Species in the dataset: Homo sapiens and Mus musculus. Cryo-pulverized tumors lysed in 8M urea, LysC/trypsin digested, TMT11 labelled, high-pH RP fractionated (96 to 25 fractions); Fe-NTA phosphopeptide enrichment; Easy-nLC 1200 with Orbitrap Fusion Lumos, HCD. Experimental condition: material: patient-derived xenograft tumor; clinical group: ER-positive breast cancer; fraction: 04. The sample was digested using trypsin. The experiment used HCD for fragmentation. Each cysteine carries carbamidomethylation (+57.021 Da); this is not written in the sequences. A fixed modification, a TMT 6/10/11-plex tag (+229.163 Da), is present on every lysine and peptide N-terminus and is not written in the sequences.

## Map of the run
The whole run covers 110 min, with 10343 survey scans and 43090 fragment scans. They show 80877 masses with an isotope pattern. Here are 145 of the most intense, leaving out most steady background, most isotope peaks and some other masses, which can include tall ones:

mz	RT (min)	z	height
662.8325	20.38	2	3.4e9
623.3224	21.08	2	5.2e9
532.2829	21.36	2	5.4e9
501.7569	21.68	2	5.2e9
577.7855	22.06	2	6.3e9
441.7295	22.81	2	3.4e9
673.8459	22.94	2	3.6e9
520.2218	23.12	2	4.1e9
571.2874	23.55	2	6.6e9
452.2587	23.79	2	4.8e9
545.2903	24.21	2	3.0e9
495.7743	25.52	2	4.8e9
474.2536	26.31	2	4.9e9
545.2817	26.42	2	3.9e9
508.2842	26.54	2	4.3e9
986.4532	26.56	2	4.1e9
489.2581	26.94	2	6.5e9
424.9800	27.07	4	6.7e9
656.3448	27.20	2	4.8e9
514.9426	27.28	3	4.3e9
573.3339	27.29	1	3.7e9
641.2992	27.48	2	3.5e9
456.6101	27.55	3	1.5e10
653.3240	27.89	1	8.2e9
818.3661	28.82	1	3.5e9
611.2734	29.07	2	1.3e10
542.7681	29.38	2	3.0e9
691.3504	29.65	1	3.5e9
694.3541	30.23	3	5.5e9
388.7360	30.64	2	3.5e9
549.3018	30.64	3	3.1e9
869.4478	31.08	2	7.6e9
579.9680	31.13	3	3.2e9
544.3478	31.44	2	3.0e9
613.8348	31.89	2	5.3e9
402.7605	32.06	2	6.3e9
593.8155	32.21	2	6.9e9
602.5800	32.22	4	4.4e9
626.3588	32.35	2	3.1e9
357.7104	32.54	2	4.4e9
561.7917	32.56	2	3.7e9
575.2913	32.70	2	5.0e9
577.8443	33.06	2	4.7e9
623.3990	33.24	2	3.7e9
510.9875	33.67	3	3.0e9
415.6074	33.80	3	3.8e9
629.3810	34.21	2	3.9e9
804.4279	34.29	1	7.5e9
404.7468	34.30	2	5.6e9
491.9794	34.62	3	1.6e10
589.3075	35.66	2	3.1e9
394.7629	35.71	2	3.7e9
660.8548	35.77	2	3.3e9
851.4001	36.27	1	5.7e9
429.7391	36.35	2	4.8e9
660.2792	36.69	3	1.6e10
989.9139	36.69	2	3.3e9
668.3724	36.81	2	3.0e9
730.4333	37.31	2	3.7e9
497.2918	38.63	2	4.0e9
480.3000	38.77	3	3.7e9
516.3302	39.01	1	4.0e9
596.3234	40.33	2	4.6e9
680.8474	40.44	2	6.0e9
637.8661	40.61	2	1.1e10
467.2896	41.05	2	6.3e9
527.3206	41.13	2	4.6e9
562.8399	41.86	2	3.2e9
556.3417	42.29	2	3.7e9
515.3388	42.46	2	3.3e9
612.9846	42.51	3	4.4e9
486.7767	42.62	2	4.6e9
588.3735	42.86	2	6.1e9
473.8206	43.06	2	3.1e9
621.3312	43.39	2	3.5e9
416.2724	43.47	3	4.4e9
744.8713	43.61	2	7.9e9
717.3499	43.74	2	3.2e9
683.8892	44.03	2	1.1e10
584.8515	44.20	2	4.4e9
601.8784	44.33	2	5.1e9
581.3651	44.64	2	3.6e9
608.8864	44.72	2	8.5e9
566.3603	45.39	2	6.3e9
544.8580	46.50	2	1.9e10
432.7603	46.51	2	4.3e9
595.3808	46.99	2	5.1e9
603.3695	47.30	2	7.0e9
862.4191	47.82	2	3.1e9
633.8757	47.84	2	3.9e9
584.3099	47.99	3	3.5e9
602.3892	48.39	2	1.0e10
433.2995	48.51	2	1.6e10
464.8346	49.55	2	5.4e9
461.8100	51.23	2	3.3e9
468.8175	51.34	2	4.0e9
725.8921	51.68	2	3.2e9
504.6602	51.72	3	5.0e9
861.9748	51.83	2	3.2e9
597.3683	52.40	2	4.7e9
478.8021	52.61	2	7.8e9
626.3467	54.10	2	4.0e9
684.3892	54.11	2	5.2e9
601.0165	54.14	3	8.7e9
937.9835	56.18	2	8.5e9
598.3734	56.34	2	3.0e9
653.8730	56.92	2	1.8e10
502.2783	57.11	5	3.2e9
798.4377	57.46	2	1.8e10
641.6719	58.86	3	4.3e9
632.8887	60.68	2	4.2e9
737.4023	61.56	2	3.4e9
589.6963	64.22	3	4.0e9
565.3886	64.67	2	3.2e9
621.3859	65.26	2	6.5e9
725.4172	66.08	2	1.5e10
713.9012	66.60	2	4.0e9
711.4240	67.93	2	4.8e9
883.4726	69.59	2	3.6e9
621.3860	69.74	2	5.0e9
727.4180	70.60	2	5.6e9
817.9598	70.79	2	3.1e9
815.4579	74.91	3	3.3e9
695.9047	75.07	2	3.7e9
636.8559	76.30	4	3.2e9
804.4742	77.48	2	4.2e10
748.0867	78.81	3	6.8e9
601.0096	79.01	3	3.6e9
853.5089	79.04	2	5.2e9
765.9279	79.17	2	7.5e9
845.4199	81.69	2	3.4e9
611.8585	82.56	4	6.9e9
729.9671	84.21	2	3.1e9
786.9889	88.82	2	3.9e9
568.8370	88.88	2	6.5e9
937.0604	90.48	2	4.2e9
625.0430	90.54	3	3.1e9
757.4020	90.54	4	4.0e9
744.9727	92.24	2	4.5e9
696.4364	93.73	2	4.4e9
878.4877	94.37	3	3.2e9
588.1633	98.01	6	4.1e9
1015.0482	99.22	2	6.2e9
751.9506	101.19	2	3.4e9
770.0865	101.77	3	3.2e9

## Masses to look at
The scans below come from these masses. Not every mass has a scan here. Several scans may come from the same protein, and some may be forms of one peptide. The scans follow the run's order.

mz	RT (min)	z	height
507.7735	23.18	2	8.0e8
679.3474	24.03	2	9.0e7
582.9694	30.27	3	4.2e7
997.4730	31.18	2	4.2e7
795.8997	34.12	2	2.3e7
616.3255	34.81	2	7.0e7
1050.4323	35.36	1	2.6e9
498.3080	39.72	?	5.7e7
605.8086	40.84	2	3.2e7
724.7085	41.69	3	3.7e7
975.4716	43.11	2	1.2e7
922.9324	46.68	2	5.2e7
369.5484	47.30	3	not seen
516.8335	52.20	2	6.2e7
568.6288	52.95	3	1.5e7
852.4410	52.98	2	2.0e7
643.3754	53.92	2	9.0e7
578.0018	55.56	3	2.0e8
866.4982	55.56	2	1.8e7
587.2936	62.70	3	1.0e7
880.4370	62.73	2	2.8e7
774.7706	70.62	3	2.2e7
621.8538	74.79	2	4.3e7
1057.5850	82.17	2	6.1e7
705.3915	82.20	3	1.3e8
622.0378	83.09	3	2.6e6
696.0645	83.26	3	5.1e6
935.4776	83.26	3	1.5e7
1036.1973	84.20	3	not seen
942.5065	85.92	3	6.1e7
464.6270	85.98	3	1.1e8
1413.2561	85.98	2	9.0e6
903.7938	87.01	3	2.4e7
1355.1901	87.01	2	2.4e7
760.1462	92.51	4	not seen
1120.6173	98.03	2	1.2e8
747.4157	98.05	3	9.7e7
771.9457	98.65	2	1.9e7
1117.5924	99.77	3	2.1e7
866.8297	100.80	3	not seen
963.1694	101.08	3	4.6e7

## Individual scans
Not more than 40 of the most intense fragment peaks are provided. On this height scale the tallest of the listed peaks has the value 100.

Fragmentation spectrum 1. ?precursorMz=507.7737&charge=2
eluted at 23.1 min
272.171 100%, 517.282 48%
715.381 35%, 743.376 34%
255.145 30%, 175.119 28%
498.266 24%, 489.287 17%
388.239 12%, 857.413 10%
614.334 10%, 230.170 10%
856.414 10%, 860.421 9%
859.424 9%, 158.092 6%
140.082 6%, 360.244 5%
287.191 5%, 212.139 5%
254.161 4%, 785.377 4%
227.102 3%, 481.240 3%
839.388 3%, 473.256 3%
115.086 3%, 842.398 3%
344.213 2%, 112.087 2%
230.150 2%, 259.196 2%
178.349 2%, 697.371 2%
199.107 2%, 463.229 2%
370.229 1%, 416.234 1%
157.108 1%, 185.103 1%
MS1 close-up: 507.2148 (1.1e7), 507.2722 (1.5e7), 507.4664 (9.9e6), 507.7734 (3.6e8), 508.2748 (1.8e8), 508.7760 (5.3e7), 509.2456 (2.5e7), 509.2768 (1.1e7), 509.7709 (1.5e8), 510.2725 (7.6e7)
Identified fragments: immonium R-NH3 112.087, y(1)-H2O+ 157.108, y(1)-NH3+ 158.092, y(1)+ 175.119, internal-EP-CO 199.107, internal-EP 227.102, cleaved tag 230.170, y(2)-H2O+ 254.161, y(2)-NH3+ 255.145, a(1)+ 259.196, y(2)+ 272.171, b(1)+ 287.191, a(2)+ 360.244, b(2)-H2O+ 370.229, b(2)+ 388.239, y(4)-NH3+ 481.240, a(3)+ 489.287, y(4)+ 498.266, b(3)+ 517.282, b(4)+ 614.334, a(5)+ 715.381, b(5)+ 743.376
Matches:
1. GTEPEPR (99%)

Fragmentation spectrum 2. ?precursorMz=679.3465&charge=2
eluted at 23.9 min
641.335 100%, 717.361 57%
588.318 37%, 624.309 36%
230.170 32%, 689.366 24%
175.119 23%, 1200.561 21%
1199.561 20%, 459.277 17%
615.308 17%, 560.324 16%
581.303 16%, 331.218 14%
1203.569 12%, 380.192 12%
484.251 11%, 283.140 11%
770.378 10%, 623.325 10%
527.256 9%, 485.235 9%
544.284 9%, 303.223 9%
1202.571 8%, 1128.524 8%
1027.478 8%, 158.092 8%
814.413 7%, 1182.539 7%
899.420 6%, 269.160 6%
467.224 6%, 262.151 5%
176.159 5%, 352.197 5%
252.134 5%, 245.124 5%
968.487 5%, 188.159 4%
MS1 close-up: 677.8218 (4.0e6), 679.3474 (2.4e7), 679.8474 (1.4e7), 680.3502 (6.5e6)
Identified fragments: y(1)-NH3+ 158.092, y(1)+ 175.119, cleaved tag 230.170, y(2)-NH3+ 245.124, internal-PPG 252.134, y(2)+ 262.151, internal-PGQ 283.140, a(1)+ 303.223, b(1)+ 331.218, internal-PPGQ 380.192, b(2)+ 459.277, internal-PPGQS 467.224, y(5)-NH3+ 527.256, y(5)+ 544.284, a(3)+ 560.324, b(3)+ 588.318, y(6)-H2O+ 623.325, y(6)-NH3+ 624.309, y(6)+ 641.335, a(4)+ 689.366, b(4)+ 717.361, y(7)+ 770.378, b(5)+ 814.413, y(8)+ 899.420, b(7)+ 968.487, y(9)+ 1027.478
Matches:
1. TQEEPPGQSR (99%)

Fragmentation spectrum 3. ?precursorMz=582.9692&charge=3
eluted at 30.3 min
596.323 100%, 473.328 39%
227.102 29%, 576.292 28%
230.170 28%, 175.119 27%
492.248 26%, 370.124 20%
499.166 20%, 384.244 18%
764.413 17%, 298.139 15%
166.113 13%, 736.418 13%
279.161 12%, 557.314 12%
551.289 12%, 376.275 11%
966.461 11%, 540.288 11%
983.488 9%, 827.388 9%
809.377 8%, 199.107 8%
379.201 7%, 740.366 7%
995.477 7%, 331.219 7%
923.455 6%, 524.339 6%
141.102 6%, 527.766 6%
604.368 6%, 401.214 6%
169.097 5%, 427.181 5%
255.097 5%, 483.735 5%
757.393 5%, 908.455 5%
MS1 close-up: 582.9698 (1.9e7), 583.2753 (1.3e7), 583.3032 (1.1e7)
Identified fragments: internal-PA-CO 141.102, y(2)++ 166.113, internal-PA 169.097, y(1)+ 175.119, internal-PE-CO 199.107, internal-PE 227.102, cleaved tag 230.170, y(4)++ 279.161, internal-APE 298.139, y(2)+ 331.219, y(6)++ 379.201, b(2)+ 384.244, internal-PEAE 427.181, y(8)-NH3++ 483.735, y(8)++ 492.248, y(9)++ 527.766, y(4)-NH3+ 540.288, y(4)+ 557.314, y(10)++ 576.292, b(4)+ 596.323, a(6)+ 736.418, y(6)-NH3+ 740.366, y(6)+ 757.393, b(6)+ 764.413, y(8)-NH3+ 966.461, y(8)+ 983.488
Matches:
1. PGPDPAPEAEPERR (99%)

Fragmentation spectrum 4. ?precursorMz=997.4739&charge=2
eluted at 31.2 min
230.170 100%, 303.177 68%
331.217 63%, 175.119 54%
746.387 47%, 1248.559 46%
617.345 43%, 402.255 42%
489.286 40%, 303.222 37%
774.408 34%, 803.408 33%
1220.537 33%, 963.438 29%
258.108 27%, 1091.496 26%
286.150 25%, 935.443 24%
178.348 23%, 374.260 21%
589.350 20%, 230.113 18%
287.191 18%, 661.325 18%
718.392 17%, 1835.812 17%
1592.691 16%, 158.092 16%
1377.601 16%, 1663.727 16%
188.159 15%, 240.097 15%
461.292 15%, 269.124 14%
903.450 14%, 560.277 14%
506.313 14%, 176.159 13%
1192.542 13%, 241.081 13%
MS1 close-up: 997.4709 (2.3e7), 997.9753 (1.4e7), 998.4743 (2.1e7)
Identified fragments: y(1)-NH3+ 158.092, y(1)+ 175.119, internal-TQ 230.113, cleaved tag 230.170, internal-QE-H2O 240.097, internal-QE 258.108, y(2)-NH3+ 286.150, y(2)+ 303.177, a(1)+ 303.222, b(1)+ 331.217, a(2)+ 374.260, b(2)+ 402.255, a(3)+ 461.292, b(3)+ 489.286, y(4)+ 560.277, a(4)+ 589.350, b(4)+ 617.345, y(5)+ 661.325, a(5)+ 718.392, b(5)+ 746.387, y(6)+ 774.408, b(6)+ 803.408, y(7)+ 903.450, a(7)+ 935.443, b(7)+ 963.438, b(8)+ 1091.496, a(9)+ 1192.542, b(9)+ 1220.537, y(10)+ 1248.559, y(11)+ 1377.601, y(13)+ 1592.691, y(14)+ 1663.727
Matches:
1. TASQEGCQELTQEQR (99%)

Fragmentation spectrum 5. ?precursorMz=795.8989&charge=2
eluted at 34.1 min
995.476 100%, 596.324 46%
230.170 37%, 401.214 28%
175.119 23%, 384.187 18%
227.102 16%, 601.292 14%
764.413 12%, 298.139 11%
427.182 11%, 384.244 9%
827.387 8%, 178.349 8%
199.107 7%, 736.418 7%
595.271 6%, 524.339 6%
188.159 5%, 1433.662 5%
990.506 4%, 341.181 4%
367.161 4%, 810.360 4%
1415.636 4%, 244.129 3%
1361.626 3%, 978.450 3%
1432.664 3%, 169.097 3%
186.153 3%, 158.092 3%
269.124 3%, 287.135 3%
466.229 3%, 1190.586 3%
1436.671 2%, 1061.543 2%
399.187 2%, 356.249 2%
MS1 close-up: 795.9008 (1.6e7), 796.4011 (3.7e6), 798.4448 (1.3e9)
Relative to scan 3, this peptide measures about 156.10 Da lighter. The peaks in common include scan 3's b(2)+, b(4)+, b(6)+ and y(1)+. Shifted by that mass: that scan's y(4)+ to 401.214 (y(3)+ here), y(6)+ to 601.292 (y(5)+ here), y(8)+ to 827.387 (y(7)+ here).
Identified fragments: y(1)-NH3+ 158.092, internal-PA 169.097, y(1)+ 175.119, internal-PE-CO 199.107, internal-PE 227.102, cleaved tag 230.170, y(2)-NH3+ 287.135, internal-APE 298.139, a(2)+ 356.249, internal-GPDP 367.161, y(3)-NH3+ 384.187, b(2)+ 384.244, y(3)+ 401.214, internal-PEAE 427.182, internal-PAPEA 466.229, y(11)-H2O++ 595.271, b(4)+ 596.324, y(5)+ 601.292, a(6)+ 736.418, b(6)+ 764.413, y(7)-NH3+ 810.360, y(7)+ 827.387, y(9)-NH3+ 978.450, b(8)+ 990.506, y(9)+ 995.476, b(9)+ 1061.543, b(10)+ 1190.586
Matches:
1. PGPDPAPEAEPER (99%)

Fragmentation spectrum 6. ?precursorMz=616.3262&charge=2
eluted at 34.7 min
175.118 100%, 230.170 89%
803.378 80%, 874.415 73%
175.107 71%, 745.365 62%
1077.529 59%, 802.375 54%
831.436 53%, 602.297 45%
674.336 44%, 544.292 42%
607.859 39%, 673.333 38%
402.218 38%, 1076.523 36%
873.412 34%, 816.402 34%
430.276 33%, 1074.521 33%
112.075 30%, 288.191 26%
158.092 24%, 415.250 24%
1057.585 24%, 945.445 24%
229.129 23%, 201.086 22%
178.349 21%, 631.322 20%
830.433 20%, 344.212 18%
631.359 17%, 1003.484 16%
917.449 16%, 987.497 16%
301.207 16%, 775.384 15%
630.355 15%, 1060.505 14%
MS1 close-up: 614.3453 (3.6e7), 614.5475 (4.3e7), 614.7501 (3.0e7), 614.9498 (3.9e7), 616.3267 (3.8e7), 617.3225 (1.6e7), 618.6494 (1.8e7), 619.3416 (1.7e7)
Identified fragments: y(1)-NH3+ 158.092, y(1)+ 175.118, y(2)-NH3+ 229.129, cleaved tag 230.170, b(2)+ 402.218, y(4)+ 430.276, b(4)+ 602.297, y(6)+ 630.355, b(5)+ 673.333, b(6)+ 802.375, y(8)+ 830.433, b(7)+ 873.412
Matches:
1. GDAEAEALAR (99%)

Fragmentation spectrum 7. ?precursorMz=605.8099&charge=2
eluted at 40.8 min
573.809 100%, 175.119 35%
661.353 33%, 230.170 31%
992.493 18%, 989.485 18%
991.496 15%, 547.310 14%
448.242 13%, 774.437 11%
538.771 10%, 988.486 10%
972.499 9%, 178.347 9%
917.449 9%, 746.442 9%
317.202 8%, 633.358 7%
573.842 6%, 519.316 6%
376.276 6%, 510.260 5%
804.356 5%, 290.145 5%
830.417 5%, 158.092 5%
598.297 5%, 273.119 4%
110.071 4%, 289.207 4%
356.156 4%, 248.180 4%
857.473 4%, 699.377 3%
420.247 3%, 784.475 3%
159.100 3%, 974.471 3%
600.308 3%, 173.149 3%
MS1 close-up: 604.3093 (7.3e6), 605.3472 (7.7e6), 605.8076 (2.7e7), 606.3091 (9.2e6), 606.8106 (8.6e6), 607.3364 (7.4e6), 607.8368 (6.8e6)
Identified fragments: y(1)-NH3+ 158.092, y(1)+ 175.119, cleaved tag 230.170, y(2)-NH3+ 273.119, a(1)+ 289.207, y(2)+ 290.145, b(1)+ 317.202, a(2)+ 420.247, b(2)+ 448.242, a(3)+ 519.316, b(3)+ 547.310, prec-CH4SO++ 573.809, y(5)-CH4SO+ 600.308, a(4)+ 633.358, b(4)+ 661.353, y(6)-CH4SO+ 699.377, a(5)+ 746.442, b(5)+ 774.437, y(7)-CH4SO+ 830.417, b(6)-CH4SO+ 857.473, b(7)-CH4SO+ 972.499
Matches:
1. SMVNLM(ox)DR (99%)

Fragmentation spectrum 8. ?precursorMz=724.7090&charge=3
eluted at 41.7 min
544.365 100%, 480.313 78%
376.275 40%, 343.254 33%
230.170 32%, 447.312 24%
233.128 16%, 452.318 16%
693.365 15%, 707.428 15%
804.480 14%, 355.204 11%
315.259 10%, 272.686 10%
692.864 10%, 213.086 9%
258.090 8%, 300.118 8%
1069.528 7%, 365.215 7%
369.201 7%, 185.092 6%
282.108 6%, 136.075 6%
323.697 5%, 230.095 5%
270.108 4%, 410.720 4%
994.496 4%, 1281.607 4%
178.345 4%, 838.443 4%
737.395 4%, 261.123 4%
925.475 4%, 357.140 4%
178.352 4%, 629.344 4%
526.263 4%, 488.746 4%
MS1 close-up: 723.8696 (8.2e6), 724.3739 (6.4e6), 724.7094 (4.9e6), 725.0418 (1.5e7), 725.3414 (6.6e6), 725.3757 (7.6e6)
Identified fragments: immonium Y 136.075, internal-SP 185.092, internal-PD 213.086, internal-PC-CO 230.095, cleaved tag 230.170, internal-PY-CO 233.128, internal-PC 258.090, internal-PY 261.123, internal-GPD 270.108, y(3)++ 272.686, internal-PDS-H2O 282.108, internal-PDS 300.118, a(1)+ 315.259, b(1)+ 343.254, internal-SGPD 357.140, b(4)++ 369.201, y(1)+ 376.275, b(5)-H2O++ 410.720, y(2)+ 447.312, a(2)+ 452.318, b(2)+ 480.313, b(8)-H2O++ 526.263, y(3)+ 544.365, y(4)+ 707.428, b(4)+ 737.395, y(5)+ 804.480, b(5)+ 838.443, b(6)+ 925.475, b(7)-H2O+ 994.496, b(8)+ 1069.528, b(10)+ 1281.607
Matches:
1. LHPCTSSGPDSPYPAK (99%)

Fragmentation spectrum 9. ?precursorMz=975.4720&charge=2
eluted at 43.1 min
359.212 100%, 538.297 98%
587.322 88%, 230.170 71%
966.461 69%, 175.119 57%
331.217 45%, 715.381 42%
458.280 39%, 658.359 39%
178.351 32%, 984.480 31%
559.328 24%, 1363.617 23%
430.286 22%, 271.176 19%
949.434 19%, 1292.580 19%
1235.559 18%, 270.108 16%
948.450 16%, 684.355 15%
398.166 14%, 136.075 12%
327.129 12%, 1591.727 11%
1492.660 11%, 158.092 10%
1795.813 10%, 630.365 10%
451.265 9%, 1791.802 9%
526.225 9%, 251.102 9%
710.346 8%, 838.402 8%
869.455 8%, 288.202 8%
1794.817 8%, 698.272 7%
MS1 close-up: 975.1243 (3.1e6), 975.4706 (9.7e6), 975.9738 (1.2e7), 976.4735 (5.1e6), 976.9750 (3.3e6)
Identified fragments: immonium Y 136.075, y(1)-NH3+ 158.092, y(1)+ 175.119, cleaved tag 230.170, internal-SY 251.102, internal-PGD 270.108, y(2)-NH3+ 271.176, y(2)+ 288.202, internal-GPGD 327.129, a(1)+ 331.217, b(1)+ 359.212, internal-PGDQ 398.166, a(2)+ 430.286, y(3)+ 451.265, b(2)+ 458.280, internal-PGDQQ 526.225, y(4)+ 538.297, a(3)+ 559.328, b(3)+ 587.322, a(4)+ 630.365, b(4)+ 658.359, y(6)+ 710.346, b(5)+ 715.381, y(7)+ 838.402, b(7)+ 869.455, y(8)-H2O+ 948.450, y(8)-NH3+ 949.434, y(8)+ 966.461, b(8)+ 984.480, y(11)+ 1235.559, y(12)+ 1292.580, y(13)+ 1363.617, y(14)+ 1492.660, y(15)+ 1591.727
Matches:
1. EVEAGPGDQQGDSYLR (99%)

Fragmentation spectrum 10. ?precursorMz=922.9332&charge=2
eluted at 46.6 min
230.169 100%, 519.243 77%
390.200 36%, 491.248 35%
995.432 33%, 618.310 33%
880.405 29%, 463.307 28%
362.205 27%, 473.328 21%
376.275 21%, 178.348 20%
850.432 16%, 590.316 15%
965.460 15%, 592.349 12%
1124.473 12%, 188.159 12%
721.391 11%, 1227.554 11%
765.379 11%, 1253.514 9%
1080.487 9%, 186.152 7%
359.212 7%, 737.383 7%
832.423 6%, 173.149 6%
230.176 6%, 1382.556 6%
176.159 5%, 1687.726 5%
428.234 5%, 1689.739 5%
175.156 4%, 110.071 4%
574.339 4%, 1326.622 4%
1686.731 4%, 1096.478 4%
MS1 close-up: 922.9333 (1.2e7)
Identified fragments: cleaved tag 230.169, a(1)+ 362.205, y(1)+ 376.275, b(1)+ 390.200, y(2)+ 463.307, a(2)+ 491.248, b(2)+ 519.243, y(3)-H2O+ 574.339, a(3)+ 590.316, y(3)+ 592.349, b(3)+ 618.310, y(4)+ 721.391, a(4)+ 737.383, b(4)+ 765.379, y(5)-H2O+ 832.423, y(5)+ 850.432, b(5)+ 880.405, y(6)+ 965.460, b(6)+ 995.432, y(7)+ 1080.487, a(7)+ 1096.478, b(7)+ 1124.473, y(8)+ 1227.554, b(8)+ 1253.514, y(9)+ 1326.622, b(9)+ 1382.556
Matches:
1. CEVFDDEEESK (99%)

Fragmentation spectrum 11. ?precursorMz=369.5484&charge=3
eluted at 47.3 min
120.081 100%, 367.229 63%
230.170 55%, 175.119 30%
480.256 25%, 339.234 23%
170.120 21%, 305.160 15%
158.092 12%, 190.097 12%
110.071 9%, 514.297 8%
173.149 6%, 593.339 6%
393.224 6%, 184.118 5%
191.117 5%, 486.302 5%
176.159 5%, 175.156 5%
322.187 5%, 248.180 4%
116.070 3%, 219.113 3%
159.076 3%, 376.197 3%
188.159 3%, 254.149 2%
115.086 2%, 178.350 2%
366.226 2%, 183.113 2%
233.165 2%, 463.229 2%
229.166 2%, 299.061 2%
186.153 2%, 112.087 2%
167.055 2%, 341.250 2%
Identified fragments: immonium H 110.071, immonium R-NH3 112.087, immonium F 120.081, y(1)-NH3+ 158.092, internal-SA 159.076, y(1)+ 175.119, b(1)++ 184.118, internal-AF-CO 191.117, internal-AF 219.113, cleaved tag 230.170, y(2)-NH3+ 305.160, y(2)+ 322.187, a(1)+ 339.234, b(1)+ 367.229, y(3)-NH3+ 376.197, y(3)+ 393.224, y(4)-NH3+ 463.229, y(4)+ 480.256, a(2)+ 486.302, b(2)+ 514.297, y(5)+ 593.339
Matches:
1. HFLSAFR (99%)

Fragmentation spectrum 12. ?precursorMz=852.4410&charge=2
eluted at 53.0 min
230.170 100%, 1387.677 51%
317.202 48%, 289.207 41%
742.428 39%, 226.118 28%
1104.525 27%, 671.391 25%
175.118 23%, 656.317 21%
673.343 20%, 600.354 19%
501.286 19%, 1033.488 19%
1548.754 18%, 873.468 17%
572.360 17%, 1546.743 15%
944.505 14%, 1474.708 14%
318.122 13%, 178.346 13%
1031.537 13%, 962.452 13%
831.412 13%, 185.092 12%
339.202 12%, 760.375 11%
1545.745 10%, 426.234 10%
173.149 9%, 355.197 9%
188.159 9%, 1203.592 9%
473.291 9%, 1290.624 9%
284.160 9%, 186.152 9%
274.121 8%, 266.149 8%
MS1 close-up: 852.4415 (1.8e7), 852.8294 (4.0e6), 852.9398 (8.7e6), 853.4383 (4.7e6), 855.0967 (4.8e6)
Identified fragments: y(1)+ 175.118, internal-PS 185.092, internal-PQ 226.118, cleaved tag 230.170, internal-PSV-H2O 266.149, internal-LC 274.121, internal-PSV 284.160, a(1)+ 289.207, b(1)+ 317.202, y(2)-NH3+ 318.122, internal-PQL 339.202, internal-PSVA 355.197, internal-SPQL 426.234, a(3)+ 473.291, b(3)+ 501.286, a(4)+ 572.360, b(4)+ 600.354, y(5)-NH3+ 656.317, b(5)+ 671.391, y(5)+ 673.343, b(6)+ 742.428, y(6)+ 760.375, y(7)+ 831.412, b(7)+ 873.468, b(8)+ 944.505, y(8)+ 962.452, b(9)+ 1031.537, y(9)+ 1033.488, y(10)+ 1104.525, y(11)+ 1203.592, y(12)+ 1290.624, y(13)+ 1387.677
Matches:
1. SPSVAAMASPQLCR (99%)

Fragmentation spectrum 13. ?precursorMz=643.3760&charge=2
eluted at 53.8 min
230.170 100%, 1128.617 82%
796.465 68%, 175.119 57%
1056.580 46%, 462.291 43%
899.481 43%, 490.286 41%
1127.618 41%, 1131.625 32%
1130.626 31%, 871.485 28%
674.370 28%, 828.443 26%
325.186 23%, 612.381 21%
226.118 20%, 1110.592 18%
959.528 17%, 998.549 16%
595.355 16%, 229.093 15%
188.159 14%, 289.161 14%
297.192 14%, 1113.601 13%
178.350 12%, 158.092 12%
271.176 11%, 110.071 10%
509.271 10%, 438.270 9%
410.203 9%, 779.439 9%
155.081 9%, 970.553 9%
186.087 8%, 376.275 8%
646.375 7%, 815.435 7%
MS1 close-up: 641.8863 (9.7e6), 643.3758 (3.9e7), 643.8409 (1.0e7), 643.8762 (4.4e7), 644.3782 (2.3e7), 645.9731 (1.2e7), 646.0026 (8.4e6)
Identified fragments: internal-PG 155.081, y(1)-NH3+ 158.092, y(1)+ 175.119, internal-PGA 226.118, cleaved tag 230.170, y(2)-NH3+ 271.176, internal-PGAV 325.186, internal-PSPGA 410.203, internal-PGAVL 438.270, a(2)+ 462.291, b(2)+ 490.286, internal-PSPGAV 509.271, y(6)-NH3+ 595.355, y(6)+ 612.381, a(4)+ 646.375, b(4)+ 674.370, y(8)-NH3+ 779.439, y(8)+ 796.465, b(6)+ 828.443, a(7)+ 871.485, b(7)+ 899.481, y(9)+ 959.528, a(8)+ 970.553, b(8)+ 998.549
Matches:
1. PYPSPGAVLR (99%)

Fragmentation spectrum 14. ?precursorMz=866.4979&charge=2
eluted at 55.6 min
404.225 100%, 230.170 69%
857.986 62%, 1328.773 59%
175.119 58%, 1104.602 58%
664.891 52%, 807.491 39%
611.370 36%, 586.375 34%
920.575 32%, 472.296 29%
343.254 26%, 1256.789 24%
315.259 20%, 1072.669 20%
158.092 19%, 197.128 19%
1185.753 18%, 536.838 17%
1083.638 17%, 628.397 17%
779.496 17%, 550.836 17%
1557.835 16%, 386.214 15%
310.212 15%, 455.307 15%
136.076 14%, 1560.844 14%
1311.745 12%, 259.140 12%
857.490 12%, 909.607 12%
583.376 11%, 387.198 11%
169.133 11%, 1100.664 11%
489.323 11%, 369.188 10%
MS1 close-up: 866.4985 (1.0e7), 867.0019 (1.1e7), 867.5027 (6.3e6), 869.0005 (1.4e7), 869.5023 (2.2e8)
Identified fragments: immonium Y 136.076, y(1)-NH3+ 158.092, internal-PV-CO 169.133, y(1)+ 175.119, internal-PV 197.128, cleaved tag 230.170, y(2)-NH3+ 259.140, internal-PVI 310.212, a(1)+ 315.259, b(1)+ 343.254, y(3)-H2O+ 386.214, y(3)-NH3+ 387.198, y(3)+ 404.225, b(2)+ 472.296, b(7)++ 550.836, b(3)-NH3+ 611.370, b(3)+ 628.397, b(9)++ 664.891, b(5)-NH3+ 807.491, prec-H2O++ 857.490, prec-NH3++ 857.986, b(6)-NH3+ 920.575, a(7)+ 1072.669, b(7)-NH3+ 1083.638, b(7)+ 1100.664, y(9)+ 1104.602, b(9)-NH3+ 1311.745, b(9)+ 1328.773
Matches:
1. LERPVIYIDQTR (99%)

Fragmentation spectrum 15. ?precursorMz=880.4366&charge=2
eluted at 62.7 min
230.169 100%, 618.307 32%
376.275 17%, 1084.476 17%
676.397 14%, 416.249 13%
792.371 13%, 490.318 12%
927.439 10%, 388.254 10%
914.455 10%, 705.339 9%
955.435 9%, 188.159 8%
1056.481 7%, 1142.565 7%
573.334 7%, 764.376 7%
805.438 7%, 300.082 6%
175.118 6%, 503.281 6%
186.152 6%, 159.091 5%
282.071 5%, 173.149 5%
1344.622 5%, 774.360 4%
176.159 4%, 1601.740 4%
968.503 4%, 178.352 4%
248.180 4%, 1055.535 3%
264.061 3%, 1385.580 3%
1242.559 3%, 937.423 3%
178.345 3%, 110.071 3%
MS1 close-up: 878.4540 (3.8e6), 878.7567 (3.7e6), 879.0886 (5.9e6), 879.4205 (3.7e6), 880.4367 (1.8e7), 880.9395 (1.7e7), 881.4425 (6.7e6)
Identified fragments: immonium W 159.091, cleaved tag 230.169, y(1)+ 376.275, a(1)+ 388.254, b(1)+ 416.249, y(2)+ 490.318, b(2)+ 503.281, b(3)+ 618.307, y(3)+ 676.397, b(4)+ 705.339, a(5)+ 764.376, b(5)-H2O+ 774.360, b(5)+ 792.371, y(4)+ 805.438, a(6)+ 927.439, b(6)-H2O+ 937.423, b(6)+ 955.435, y(5)+ 968.503, y(6)+ 1055.535, a(7)+ 1056.481, b(7)+ 1084.476, y(7)+ 1142.565, y(9)+ 1344.622
Matches:
1. WSDSSYEWNK (99%)

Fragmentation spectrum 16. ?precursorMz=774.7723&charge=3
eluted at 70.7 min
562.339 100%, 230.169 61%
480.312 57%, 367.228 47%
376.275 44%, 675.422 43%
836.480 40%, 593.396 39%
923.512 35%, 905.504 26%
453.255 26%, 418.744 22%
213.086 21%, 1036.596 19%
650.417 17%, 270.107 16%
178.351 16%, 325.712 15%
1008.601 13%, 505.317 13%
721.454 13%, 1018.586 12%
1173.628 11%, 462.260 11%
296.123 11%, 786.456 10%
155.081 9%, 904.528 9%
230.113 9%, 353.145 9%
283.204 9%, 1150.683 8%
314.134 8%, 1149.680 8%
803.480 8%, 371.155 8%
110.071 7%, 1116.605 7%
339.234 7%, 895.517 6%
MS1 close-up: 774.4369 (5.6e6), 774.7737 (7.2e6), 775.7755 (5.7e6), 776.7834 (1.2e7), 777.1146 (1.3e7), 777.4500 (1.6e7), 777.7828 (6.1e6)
Identified fragments: immonium H 110.071, internal-GP 155.081, internal-PD 213.086, internal-TQ 230.113, cleaved tag 230.169, internal-GPD 270.107, internal-PDT-H2O 296.123, internal-PDT 314.134, b(4)++ 325.712, a(1)+ 339.234, b(1)+ 367.228, internal-GPDT 371.155, y(1)+ 376.275, b(6)++ 418.744, b(7)-H2O++ 453.255, b(7)++ 462.260, b(2)+ 480.312, y(2)+ 505.317, y(3)+ 562.339, b(3)+ 593.396, b(4)+ 650.417, y(4)+ 675.422, b(5)+ 721.454, y(5)-NH3+ 786.456, y(5)+ 803.480, b(6)+ 836.480, a(7)+ 895.517, y(6)+ 904.528, b(7)-H2O+ 905.504, b(7)+ 923.512, a(8)+ 1008.601, b(8)-H2O+ 1018.586, b(8)+ 1036.596, y(8)+ 1116.605, b(9)+ 1149.680, b(9)+ isotope 1150.683, y(9)+ 1173.628
Matches:
1. HLIGADSLIGPDTQIGEK (99%)

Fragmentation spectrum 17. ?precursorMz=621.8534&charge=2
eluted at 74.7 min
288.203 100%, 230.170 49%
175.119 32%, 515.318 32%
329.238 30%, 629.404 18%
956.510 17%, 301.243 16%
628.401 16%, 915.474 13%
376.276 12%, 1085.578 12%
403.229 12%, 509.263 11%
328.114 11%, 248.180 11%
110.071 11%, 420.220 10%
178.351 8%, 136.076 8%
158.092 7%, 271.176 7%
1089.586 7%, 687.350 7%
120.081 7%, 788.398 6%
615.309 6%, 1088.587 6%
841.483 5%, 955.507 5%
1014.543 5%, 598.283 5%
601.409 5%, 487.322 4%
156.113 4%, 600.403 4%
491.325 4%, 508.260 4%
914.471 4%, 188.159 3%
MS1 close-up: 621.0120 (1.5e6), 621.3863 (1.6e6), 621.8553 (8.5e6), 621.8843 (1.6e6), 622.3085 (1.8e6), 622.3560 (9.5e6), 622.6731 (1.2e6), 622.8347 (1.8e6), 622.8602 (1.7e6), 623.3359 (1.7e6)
Identified fragments: y(1)-NH3+ 158.092, y(1)+ 175.119, cleaved tag 230.170, y(2)-NH3+ 271.176, y(2)+ 288.203, a(1)+ 301.243, internal-PDD 328.114, b(1)+ 329.238, y(3)+ 403.229, a(2)+ 487.322, b(2)+ 515.318, y(5)-NH3+ 598.283, a(3)+ 600.403, y(5)+ 615.309, b(3)+ 628.401, y(7)+ 914.471, b(6)+ 955.507
Matches:
1. VWIPDDLR (99%)

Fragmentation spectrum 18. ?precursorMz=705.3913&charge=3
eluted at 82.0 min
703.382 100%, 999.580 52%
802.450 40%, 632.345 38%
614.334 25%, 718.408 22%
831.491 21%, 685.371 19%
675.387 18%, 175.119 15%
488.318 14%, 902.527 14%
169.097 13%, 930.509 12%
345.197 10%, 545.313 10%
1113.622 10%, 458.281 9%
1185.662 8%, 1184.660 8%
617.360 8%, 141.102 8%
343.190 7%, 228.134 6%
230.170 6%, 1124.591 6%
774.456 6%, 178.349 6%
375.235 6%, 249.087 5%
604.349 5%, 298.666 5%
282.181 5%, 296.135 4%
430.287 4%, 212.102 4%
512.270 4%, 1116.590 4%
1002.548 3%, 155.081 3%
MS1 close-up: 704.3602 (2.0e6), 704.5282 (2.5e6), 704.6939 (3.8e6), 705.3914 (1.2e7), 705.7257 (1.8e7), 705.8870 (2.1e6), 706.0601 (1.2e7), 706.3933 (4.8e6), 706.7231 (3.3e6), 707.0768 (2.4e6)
Identified fragments: internal-PA-CO 141.102, internal-PA 169.097, y(1)+ 175.119, internal-NP 212.102, internal-VQ 228.134, cleaved tag 230.170, internal-PAL 282.181, b(1)+ 345.197, y(3)+ 375.235, a(2)+ 430.287, b(2)+ 458.281, y(4)+ 488.318, internal-PALTE 512.270, b(3)+ 545.313, a(4)+ 604.349, b(4)-H2O+ 614.334, y(5)+ 617.360, b(4)+ 632.345, a(5)+ 675.387, b(5)-H2O+ 685.371, b(5)+ 703.382, y(6)+ 718.408, a(6)+ 774.456, b(6)+ 802.450, y(7)+ 831.491, y(8)+ 902.527, b(7)+ 930.509, y(9)+ 999.580, y(10)+ 1113.622, y(11)+ 1184.660, y(11)+ isotope 1185.662
Matches:
1. DISSAVQANPALTELSLR (99%)

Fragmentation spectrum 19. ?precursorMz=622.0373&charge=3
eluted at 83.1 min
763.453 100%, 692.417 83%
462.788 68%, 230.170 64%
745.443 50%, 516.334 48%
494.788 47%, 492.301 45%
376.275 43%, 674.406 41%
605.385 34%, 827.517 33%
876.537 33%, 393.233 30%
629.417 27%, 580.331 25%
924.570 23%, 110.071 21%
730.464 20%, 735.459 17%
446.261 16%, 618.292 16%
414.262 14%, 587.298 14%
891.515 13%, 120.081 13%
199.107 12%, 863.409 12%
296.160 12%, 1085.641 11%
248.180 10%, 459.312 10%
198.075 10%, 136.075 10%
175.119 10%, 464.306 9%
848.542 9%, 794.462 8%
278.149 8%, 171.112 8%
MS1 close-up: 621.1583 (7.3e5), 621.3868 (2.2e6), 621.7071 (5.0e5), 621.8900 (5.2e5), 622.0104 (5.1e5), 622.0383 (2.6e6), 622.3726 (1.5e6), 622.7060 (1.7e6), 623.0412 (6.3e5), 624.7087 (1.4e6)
Identified fragments: immonium Y 136.075, internal-LG 171.112, internal-PT 199.107, cleaved tag 230.170, internal-PPT-H2O 278.149, internal-PPT 296.160, y(1)+ 376.275, b(1)+ 393.233, y(6)-CH4SO++ 414.262, y(6)++ 446.261, y(2)-CH4SO+ 459.312, y(7)-CH4SO++ 462.788, a(2)+ 464.306, b(2)+ 492.301, y(7)++ 494.788, y(3)-CH4SO+ 516.334, y(3)+ 580.331, b(3)+ 605.385, y(4)-CH4SO+ 629.417, b(4)-H2O+ 674.406, b(4)+ 692.417, y(5)-CH4SO+ 730.464, a(5)+ 735.459, b(5)-H2O+ 745.443, b(5)+ 763.453, y(5)+ 794.462, y(6)-CH4SO+ 827.517, a(6)+ 848.542, b(6)+ 876.537, y(6)+ 891.515, y(7)-CH4SO+ 924.570
Matches:
1. YVISAIPPTLGM(ox)K (99%)

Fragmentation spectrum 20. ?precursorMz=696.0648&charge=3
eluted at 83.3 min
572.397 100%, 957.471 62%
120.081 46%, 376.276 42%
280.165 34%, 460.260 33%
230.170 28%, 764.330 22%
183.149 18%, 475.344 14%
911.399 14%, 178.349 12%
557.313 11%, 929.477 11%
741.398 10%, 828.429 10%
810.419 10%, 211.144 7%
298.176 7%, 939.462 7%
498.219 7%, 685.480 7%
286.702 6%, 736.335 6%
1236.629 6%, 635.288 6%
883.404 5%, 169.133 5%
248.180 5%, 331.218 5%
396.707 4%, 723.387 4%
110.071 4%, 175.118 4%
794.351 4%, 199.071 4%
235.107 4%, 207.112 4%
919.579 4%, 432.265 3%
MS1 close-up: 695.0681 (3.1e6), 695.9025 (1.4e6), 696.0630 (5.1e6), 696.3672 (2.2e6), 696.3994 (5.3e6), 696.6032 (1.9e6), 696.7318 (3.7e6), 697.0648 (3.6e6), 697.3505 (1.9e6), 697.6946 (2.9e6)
Identified fragments: immonium F 120.081, internal-PI-CO 183.149, internal-SF-CO 207.112, internal-PI 211.144, cleaved tag 230.170, internal-SF 235.107, internal-PIS-H2O 280.165, y(3)++ 286.702, internal-PIS 298.176, b(1)+ 331.218, y(1)+ 376.276, a(2)+ 432.265, b(2)+ 460.260, y(2)+ 475.344, internal-PPSSE 498.219, b(3)+ 557.313, y(3)+ 572.397, y(4)+ 685.480, b(5)-H2O+ 723.387, b(5)+ 741.398, b(6)-H2O+ 810.419, b(6)+ 828.429, y(6)+ 919.579, a(7)+ 929.477, b(7)-H2O+ 939.462, b(7)+ 957.471, b(10)-H2O+ 1236.629
Matches:
1. TEPPSSEPISFIPVK (99%)

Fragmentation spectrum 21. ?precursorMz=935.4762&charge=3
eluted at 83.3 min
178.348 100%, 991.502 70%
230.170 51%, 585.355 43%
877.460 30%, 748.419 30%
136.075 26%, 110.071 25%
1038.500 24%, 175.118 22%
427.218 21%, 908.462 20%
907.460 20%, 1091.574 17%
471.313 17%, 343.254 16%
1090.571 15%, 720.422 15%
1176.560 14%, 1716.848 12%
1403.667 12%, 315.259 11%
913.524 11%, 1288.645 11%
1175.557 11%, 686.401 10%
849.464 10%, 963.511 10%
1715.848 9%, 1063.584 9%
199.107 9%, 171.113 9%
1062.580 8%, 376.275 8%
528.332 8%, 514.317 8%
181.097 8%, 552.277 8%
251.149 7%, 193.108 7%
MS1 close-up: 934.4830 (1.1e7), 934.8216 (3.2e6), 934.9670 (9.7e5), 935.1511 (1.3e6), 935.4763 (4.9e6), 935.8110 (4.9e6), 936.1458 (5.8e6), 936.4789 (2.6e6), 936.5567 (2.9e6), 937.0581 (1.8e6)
Identified fragments: immonium H 110.071, immonium Y 136.075, internal-PT-CO 171.113, y(1)+ 175.118, internal-PT-H2O 181.097, internal-PT 199.107, cleaved tag 230.170, internal-IH 251.149, a(1)+ 315.259, b(1)+ 343.254, internal-PTID 427.218, b(2)+ 471.313, b(3)+ 528.332, y(4)+ 552.277, b(4)+ 585.355, a(5)+ 720.422, b(5)+ 748.419, a(6)+ 849.464, b(6)+ 877.460, y(7)+ 907.460, y(7)+ isotope 908.462, a(7)+ 963.511, b(7)+ 991.502, y(8)+ 1038.500, a(8)+ 1062.580, a(8)+ isotope 1063.584, b(8)+ 1090.571, b(8)+ isotope 1091.574, y(9)+ 1175.557, y(9)+ isotope 1176.560, y(10)+ 1288.645, y(11)+ 1403.667
Matches:
1. IQGGYENVPTIDIHMNQITFER (99%)

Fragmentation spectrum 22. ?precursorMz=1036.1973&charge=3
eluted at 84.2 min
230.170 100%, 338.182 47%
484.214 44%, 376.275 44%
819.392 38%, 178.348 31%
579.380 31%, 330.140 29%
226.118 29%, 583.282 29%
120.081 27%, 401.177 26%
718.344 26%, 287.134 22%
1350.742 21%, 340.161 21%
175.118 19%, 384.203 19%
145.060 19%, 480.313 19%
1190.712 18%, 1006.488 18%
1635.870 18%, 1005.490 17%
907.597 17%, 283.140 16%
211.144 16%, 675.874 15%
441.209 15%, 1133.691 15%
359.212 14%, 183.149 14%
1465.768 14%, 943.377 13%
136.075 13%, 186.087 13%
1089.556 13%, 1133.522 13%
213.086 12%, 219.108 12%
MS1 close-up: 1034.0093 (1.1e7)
Identified fragments: -
Matches: unidentified

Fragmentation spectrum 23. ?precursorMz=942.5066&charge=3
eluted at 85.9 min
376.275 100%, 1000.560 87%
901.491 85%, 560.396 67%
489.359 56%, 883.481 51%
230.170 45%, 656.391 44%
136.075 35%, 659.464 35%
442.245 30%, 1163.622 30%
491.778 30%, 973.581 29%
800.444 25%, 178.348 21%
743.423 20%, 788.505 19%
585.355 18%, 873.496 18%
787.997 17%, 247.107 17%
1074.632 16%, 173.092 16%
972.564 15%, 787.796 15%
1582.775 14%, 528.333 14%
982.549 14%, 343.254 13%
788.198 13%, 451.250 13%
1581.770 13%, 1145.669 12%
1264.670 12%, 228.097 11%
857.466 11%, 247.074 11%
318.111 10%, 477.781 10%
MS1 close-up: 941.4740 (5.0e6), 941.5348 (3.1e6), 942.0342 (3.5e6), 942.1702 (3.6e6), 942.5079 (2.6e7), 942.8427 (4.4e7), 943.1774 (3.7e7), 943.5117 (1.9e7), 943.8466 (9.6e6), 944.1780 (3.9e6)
Identified fragments: immonium Y 136.075, internal-TA 173.092, cleaved tag 230.170, internal-MD 247.074, internal-AMD 318.111, b(1)+ 343.254, y(1)+ 376.275, y(2)+ 489.359, b(3)+ 528.333, y(3)+ 560.396, b(4)+ 585.355, b(5)+ 656.391, y(4)+ 659.464, b(6)+ 743.423, y(5)+ 788.505, b(7)+ 800.444, a(8)+ 873.496, b(8)-H2O+ 883.481, b(8)+ 901.491, a(9)+ 972.564, y(7)+ 973.581, b(9)-H2O+ 982.549, b(9)+ 1000.560, y(8)+ 1074.632, y(9)+ 1145.669, b(10)+ 1163.622, b(11)+ 1264.670, b(14)+ 1581.770, b(14)+ isotope 1582.775
Matches:
1. IGQGASGTVYTAMDVATGQEVAIK (99%)

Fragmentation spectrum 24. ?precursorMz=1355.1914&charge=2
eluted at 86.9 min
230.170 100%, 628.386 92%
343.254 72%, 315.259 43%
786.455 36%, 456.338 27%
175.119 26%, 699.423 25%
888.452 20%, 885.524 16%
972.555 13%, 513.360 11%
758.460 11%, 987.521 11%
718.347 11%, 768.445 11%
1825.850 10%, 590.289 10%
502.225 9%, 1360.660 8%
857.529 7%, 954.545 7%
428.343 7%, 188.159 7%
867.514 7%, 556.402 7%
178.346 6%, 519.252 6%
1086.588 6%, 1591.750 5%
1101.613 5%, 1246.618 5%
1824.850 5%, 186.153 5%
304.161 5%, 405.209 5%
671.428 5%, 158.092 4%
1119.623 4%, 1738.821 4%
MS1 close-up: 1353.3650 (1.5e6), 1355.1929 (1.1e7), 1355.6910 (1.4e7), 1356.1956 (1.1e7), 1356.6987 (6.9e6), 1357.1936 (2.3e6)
Identified fragments: y(1)-NH3+ 158.092, y(1)+ 175.119, cleaved tag 230.170, y(2)+ 304.161, a(1)+ 315.259, b(1)+ 343.254, y(3)+ 405.209, a(2)+ 428.343, b(2)+ 456.338, y(4)-NH3+ 502.225, b(3)+ 513.360, y(4)+ 519.252, y(5)+ 590.289, b(4)+ 628.386, a(5)+ 671.428, b(5)+ 699.423, y(6)+ 718.347, a(6)+ 758.460, b(6)-H2O+ 768.445, b(6)+ 786.455, a(7)+ 857.529, b(7)-H2O+ 867.514, b(7)+ 885.524, y(8)+ 888.452, b(8)-H2O+ 954.545, b(8)+ 972.555, y(9)+ 987.521, y(10)+ 1086.588, b(9)-H2O+ 1101.613, b(9)+ 1119.623, y(11)+ 1246.618, y(12)+ 1360.660, y(16)+ 1824.850, y(16)+ isotope 1825.850
Matches:
1. LLGDASVSFTENCVVGIQANTER (99%)

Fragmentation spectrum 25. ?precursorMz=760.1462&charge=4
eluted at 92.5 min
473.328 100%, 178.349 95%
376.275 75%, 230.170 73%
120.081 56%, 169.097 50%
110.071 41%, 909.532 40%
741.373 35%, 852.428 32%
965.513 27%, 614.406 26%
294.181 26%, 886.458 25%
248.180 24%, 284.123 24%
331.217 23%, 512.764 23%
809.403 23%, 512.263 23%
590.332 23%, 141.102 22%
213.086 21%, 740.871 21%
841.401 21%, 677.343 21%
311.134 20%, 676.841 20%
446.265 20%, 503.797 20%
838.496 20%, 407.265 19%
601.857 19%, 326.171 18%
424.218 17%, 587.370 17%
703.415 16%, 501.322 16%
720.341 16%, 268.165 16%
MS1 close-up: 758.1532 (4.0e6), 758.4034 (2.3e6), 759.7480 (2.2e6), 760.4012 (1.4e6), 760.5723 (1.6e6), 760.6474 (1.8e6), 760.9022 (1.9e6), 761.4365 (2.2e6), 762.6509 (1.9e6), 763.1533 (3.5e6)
Identified fragments: immonium H 110.071, immonium F 120.081, cleaved tag 230.170, b(1)+ 331.217, y(1)+ 376.275, y(2)+ 473.328, b(7)++ 512.263, b(7)++ isotope 512.764, y(3)+ 587.370, b(10)++ 676.841, y(22)++++ 677.343, b(11)++ 740.871, b(11)++ isotope 741.373, b(6)+ 886.458
Matches:
1. TPGTWNHITDQIGM(ox)FSFTGLNPK as its M+1 isotope (90%)

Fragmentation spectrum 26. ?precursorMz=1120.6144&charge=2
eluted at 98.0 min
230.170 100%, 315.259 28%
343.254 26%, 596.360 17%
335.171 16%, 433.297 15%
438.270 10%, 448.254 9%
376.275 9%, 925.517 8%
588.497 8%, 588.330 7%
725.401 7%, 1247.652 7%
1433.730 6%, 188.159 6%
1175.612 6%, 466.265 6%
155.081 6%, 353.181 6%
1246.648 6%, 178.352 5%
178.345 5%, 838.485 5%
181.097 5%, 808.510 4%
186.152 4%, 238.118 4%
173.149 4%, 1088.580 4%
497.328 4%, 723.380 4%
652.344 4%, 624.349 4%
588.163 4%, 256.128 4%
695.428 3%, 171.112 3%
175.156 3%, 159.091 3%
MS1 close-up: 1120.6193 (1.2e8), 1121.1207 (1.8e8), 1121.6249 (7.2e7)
Identified fragments: immonium W 159.091, cleaved tag 230.170, internal-GPT-H2O 238.118, internal-GPT 256.128, a(1)+ 315.259, b(1)+ 343.254, internal-PGPT 353.181, y(1)+ 376.275, y(2)+ 433.297, internal-PGPTL 466.265, b(3)+ 497.328, y(3)+ 596.360, internal-PGPTLW 652.344, b(5)+ 695.428, y(4)+ 725.401, b(6)+ 808.510, y(5)+ 838.485, y(6)+ 925.517, y(7)+ 1088.580, y(8)+ 1175.612, y(9)+ 1246.648, y(9)+ isotope 1247.652
Matches:
1. LPGPTLWASYSLEYGK (99%)

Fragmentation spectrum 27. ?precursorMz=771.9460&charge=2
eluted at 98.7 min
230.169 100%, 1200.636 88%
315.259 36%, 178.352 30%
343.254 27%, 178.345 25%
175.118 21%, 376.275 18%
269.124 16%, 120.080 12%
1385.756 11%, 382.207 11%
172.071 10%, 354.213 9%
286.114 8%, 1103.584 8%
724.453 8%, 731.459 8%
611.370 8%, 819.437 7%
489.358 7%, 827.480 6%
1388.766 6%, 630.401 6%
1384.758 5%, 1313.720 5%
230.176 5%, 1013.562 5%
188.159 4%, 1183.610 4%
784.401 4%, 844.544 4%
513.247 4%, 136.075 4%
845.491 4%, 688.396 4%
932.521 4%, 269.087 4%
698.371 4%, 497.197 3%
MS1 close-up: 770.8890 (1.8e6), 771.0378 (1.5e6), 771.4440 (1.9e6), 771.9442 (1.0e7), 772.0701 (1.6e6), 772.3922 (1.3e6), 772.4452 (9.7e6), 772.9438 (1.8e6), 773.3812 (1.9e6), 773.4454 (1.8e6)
Identified fragments: y(1)+ 175.118, cleaved tag 230.169, internal-PGN 269.124, a(1)+ 315.259, b(1)+ 343.254, internal-PGNI 382.207, internal-PGNIM 513.247, b(4)+ 611.370, y(6)+ 688.396, b(5)+ 724.453, y(7)+ 819.437, y(8)+ 932.521, b(8)+ 1013.562, y(10)+ 1103.584, y(11)-NH3+ 1183.610, y(11)+ 1200.636
Matches:
1. IPGNIMSALLER (99%)

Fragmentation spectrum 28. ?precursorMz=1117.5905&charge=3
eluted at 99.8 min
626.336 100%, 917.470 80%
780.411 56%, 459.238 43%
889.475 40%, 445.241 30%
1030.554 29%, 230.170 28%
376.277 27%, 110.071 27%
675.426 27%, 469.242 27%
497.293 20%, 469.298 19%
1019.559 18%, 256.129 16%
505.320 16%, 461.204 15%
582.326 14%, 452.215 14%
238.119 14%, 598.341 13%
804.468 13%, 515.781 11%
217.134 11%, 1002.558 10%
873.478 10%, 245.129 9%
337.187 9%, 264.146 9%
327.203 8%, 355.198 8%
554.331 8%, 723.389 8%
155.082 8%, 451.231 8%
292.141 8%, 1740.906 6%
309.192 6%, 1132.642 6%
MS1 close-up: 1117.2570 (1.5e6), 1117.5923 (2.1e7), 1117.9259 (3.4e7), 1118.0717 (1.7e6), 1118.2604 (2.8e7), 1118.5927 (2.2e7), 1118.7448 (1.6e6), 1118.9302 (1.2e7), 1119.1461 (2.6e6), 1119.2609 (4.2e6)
Identified fragments: immonium H 110.071, internal-PG 155.082, internal-PF-CO 217.134, cleaved tag 230.170, internal-PGT-H2O 238.119, internal-PF 245.129, internal-PGT 256.129, internal-PGH 292.141, internal-VNI 327.203, internal-PGTV 355.198, y(1)+ 376.277, b(7)++ 459.238, internal-PFTD 461.204, internal-PGTVN 469.242, a(3)+ 469.298, b(3)+ 497.293, y(2)+ 505.320, b(8)++ 515.781, internal-PGTVNI 582.326, a(4)+ 598.341, b(4)+ 626.336, y(4)+ 675.426, b(5)+ 723.389, b(6)+ 780.411, y(5)+ 804.468, a(7)+ 889.475, b(7)+ 917.470, a(8)+ 1002.558, y(7)+ 1019.559, b(8)+ 1030.554, y(8)+ 1132.642
Matches:
1. D(-h2o)GIEPGHIPGTVNIPFTDFLSQEGLEK (40%)

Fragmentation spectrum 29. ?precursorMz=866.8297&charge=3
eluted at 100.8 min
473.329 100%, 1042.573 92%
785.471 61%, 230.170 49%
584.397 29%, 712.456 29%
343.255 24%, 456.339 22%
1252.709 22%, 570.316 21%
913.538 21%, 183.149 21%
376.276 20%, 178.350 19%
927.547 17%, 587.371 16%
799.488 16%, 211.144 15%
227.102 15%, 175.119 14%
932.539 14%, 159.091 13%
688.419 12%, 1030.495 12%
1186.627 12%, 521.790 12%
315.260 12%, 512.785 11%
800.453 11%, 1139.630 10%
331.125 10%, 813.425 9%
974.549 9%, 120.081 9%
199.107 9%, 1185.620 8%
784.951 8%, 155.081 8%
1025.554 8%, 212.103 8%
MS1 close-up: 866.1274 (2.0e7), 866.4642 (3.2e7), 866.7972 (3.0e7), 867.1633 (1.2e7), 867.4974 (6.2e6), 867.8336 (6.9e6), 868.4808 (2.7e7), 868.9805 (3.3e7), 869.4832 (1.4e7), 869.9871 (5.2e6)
Identified fragments: immonium F 120.081, internal-PL-CO 183.149, internal-PT 199.107, internal-PL 211.144, internal-NP 212.103, cleaved tag 230.170, a(1)+ 315.260, internal-SQD 331.125, b(1)+ 343.255, y(1)+ 376.276, b(2)+ 456.339, y(2)+ 473.329, b(3)+ 584.397, y(3)+ 587.371, y(4)+ 688.419, b(4)+ 712.456, y(5)+ 785.471, b(5)+ 799.488, b(6)+ 927.547, y(6)+ 932.539, b(7)-NH3+ 1025.554, b(7)+ 1042.573, b(8)+ 1139.630, b(9)+ 1252.709
Matches:
1. LLQQSQDPLLMGLFPTNPK (99%)

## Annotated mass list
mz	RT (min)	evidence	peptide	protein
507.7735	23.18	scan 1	GTEPEPR	MPST (or a close relative)
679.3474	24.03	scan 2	TQEEPPGQSR	MYO19
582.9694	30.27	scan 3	PGPDPAPEAEPERR	FAM83H
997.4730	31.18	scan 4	TASQEGCQELTQEQR	PEX1
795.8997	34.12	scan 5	PGPDPAPEAEPER	FAM83H
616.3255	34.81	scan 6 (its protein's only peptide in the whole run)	GDAEAEALAR	SLC12A9 (rests on one peptide)
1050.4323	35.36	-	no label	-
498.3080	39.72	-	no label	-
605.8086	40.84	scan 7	SMVNLM(ox)DR	Capn1
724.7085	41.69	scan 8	LHPCTSSGPDSPYPAK	MYO19
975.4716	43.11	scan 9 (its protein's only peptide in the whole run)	EVEAGPGDQQGDSYLR	WDR62 (rests on one peptide)
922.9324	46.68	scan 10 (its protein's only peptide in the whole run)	CEVFDDEEESK	CFAP36 (rests on one peptide)
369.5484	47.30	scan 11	HFLSAFR	FAM83H
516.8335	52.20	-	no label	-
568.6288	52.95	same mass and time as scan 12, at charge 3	SPSVAAMASPQLCR	MPST
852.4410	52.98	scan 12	SPSVAAMASPQLCR	MPST
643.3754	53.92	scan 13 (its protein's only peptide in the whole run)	PYPSPGAVLR	PQBP1 (rests on one peptide)
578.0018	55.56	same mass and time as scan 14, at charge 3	LERPVIYIDQTR	MAOB
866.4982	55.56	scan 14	LERPVIYIDQTR	MAOB
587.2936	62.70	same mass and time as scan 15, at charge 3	WSDSSYEWNK	Capn1
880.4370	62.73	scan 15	WSDSSYEWNK	Capn1
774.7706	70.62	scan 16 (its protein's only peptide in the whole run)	HLIGADSLIGPDTQIGEK	Eif2b3 (rests on one peptide)
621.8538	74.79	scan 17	VWIPDDLR	PEX1
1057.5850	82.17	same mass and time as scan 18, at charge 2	DISSAVQANPALTELSLR	Rnh1
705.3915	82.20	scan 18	DISSAVQANPALTELSLR	Rnh1
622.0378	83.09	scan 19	YVISAIPPTLGM(ox)K	MAOB
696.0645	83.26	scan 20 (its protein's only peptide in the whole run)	TEPPSSEPISFIPVK	NRDE2 (rests on one peptide)
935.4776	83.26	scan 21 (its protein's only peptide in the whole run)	IQGGYENVPTIDIHMNQITFER	Plod1 (rests on one peptide)
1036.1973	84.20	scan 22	no label	-
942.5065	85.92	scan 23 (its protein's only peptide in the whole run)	IGQGASGTVYTAMDVATGQEVAIK	PAK1 (rests on one peptide)
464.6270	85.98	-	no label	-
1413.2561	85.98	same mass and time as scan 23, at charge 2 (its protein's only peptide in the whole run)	IGQGASGTVYTAMDVATGQEVAIK	PAK1 (rests on one peptide)
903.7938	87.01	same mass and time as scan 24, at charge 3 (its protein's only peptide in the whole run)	LLGDASVSFTENCVVGIQANTER	FH (rests on one peptide)
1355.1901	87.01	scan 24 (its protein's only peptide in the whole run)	LLGDASVSFTENCVVGIQANTER	FH (rests on one peptide)
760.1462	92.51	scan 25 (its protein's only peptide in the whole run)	TPGTWNHITDQIGM(ox)FSFTGLNPK as its M+1 isotope	GOT1 (rests on one peptide)
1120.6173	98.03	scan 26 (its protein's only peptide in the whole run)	LPGPTLWASYSLEYGK	APRT (rests on one peptide)
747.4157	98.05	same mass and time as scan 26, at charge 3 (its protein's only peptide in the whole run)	LPGPTLWASYSLEYGK	APRT (rests on one peptide)
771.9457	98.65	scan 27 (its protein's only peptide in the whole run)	IPGNIMSALLER	TMEM68 (rests on one peptide)
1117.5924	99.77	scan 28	D(-h2o)GIEPGHIPGTVNIPFTDFLSQEGLEK (only a guess)	MPST (or a close relative), if the peptide is right
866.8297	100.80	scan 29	LLQQSQDPLLMGLFPTNPK	MYO19
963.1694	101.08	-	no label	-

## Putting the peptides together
- Scans 1 and 12: 2 peptides of Isoform 2 of 3-mercaptopyruvate sulfurtransferase (MPST, P25325-2, Homo sapiens). These scans cover residues 15-28 and 211-217 of its 317 residues. 1 of the peptides could also come from a close relative. Scan 28 may belong here too.
- Scans 2, 8 and 29: 3 peptides of Unconventional myosin-XIX (MYO19, Q96H55, Homo sapiens). These scans cover residues 558-576, 579-588 and 675-690 of its 970 residues.
- Scans 3, 5 and 11: 3 peptides of Protein FAM83H (FAM83H, Q6ZRV2, Homo sapiens). These scans cover residues 349-355 and 556-569 of its 1179 residues.
- Scans 4 and 17: 2 peptides of Peroxisomal ATPase PEX1 (PEX1, O43933, Homo sapiens). These scans cover residues 412-419 and 1179-1193 of its 1283 residues.
- Scans 7 and 15: 2 peptides of Calpain-1 catalytic subunit (Capn1, O35350, Mus musculus). These scans cover residues 307-316 and 591-598 of its 713 residues.
- Scans 14 and 19: 2 peptides of Amine oxidase [flavin-containing] B (MAOB, P27338, Homo sapiens). These scans cover residues 231-242 and 259-271 of its 520 residues.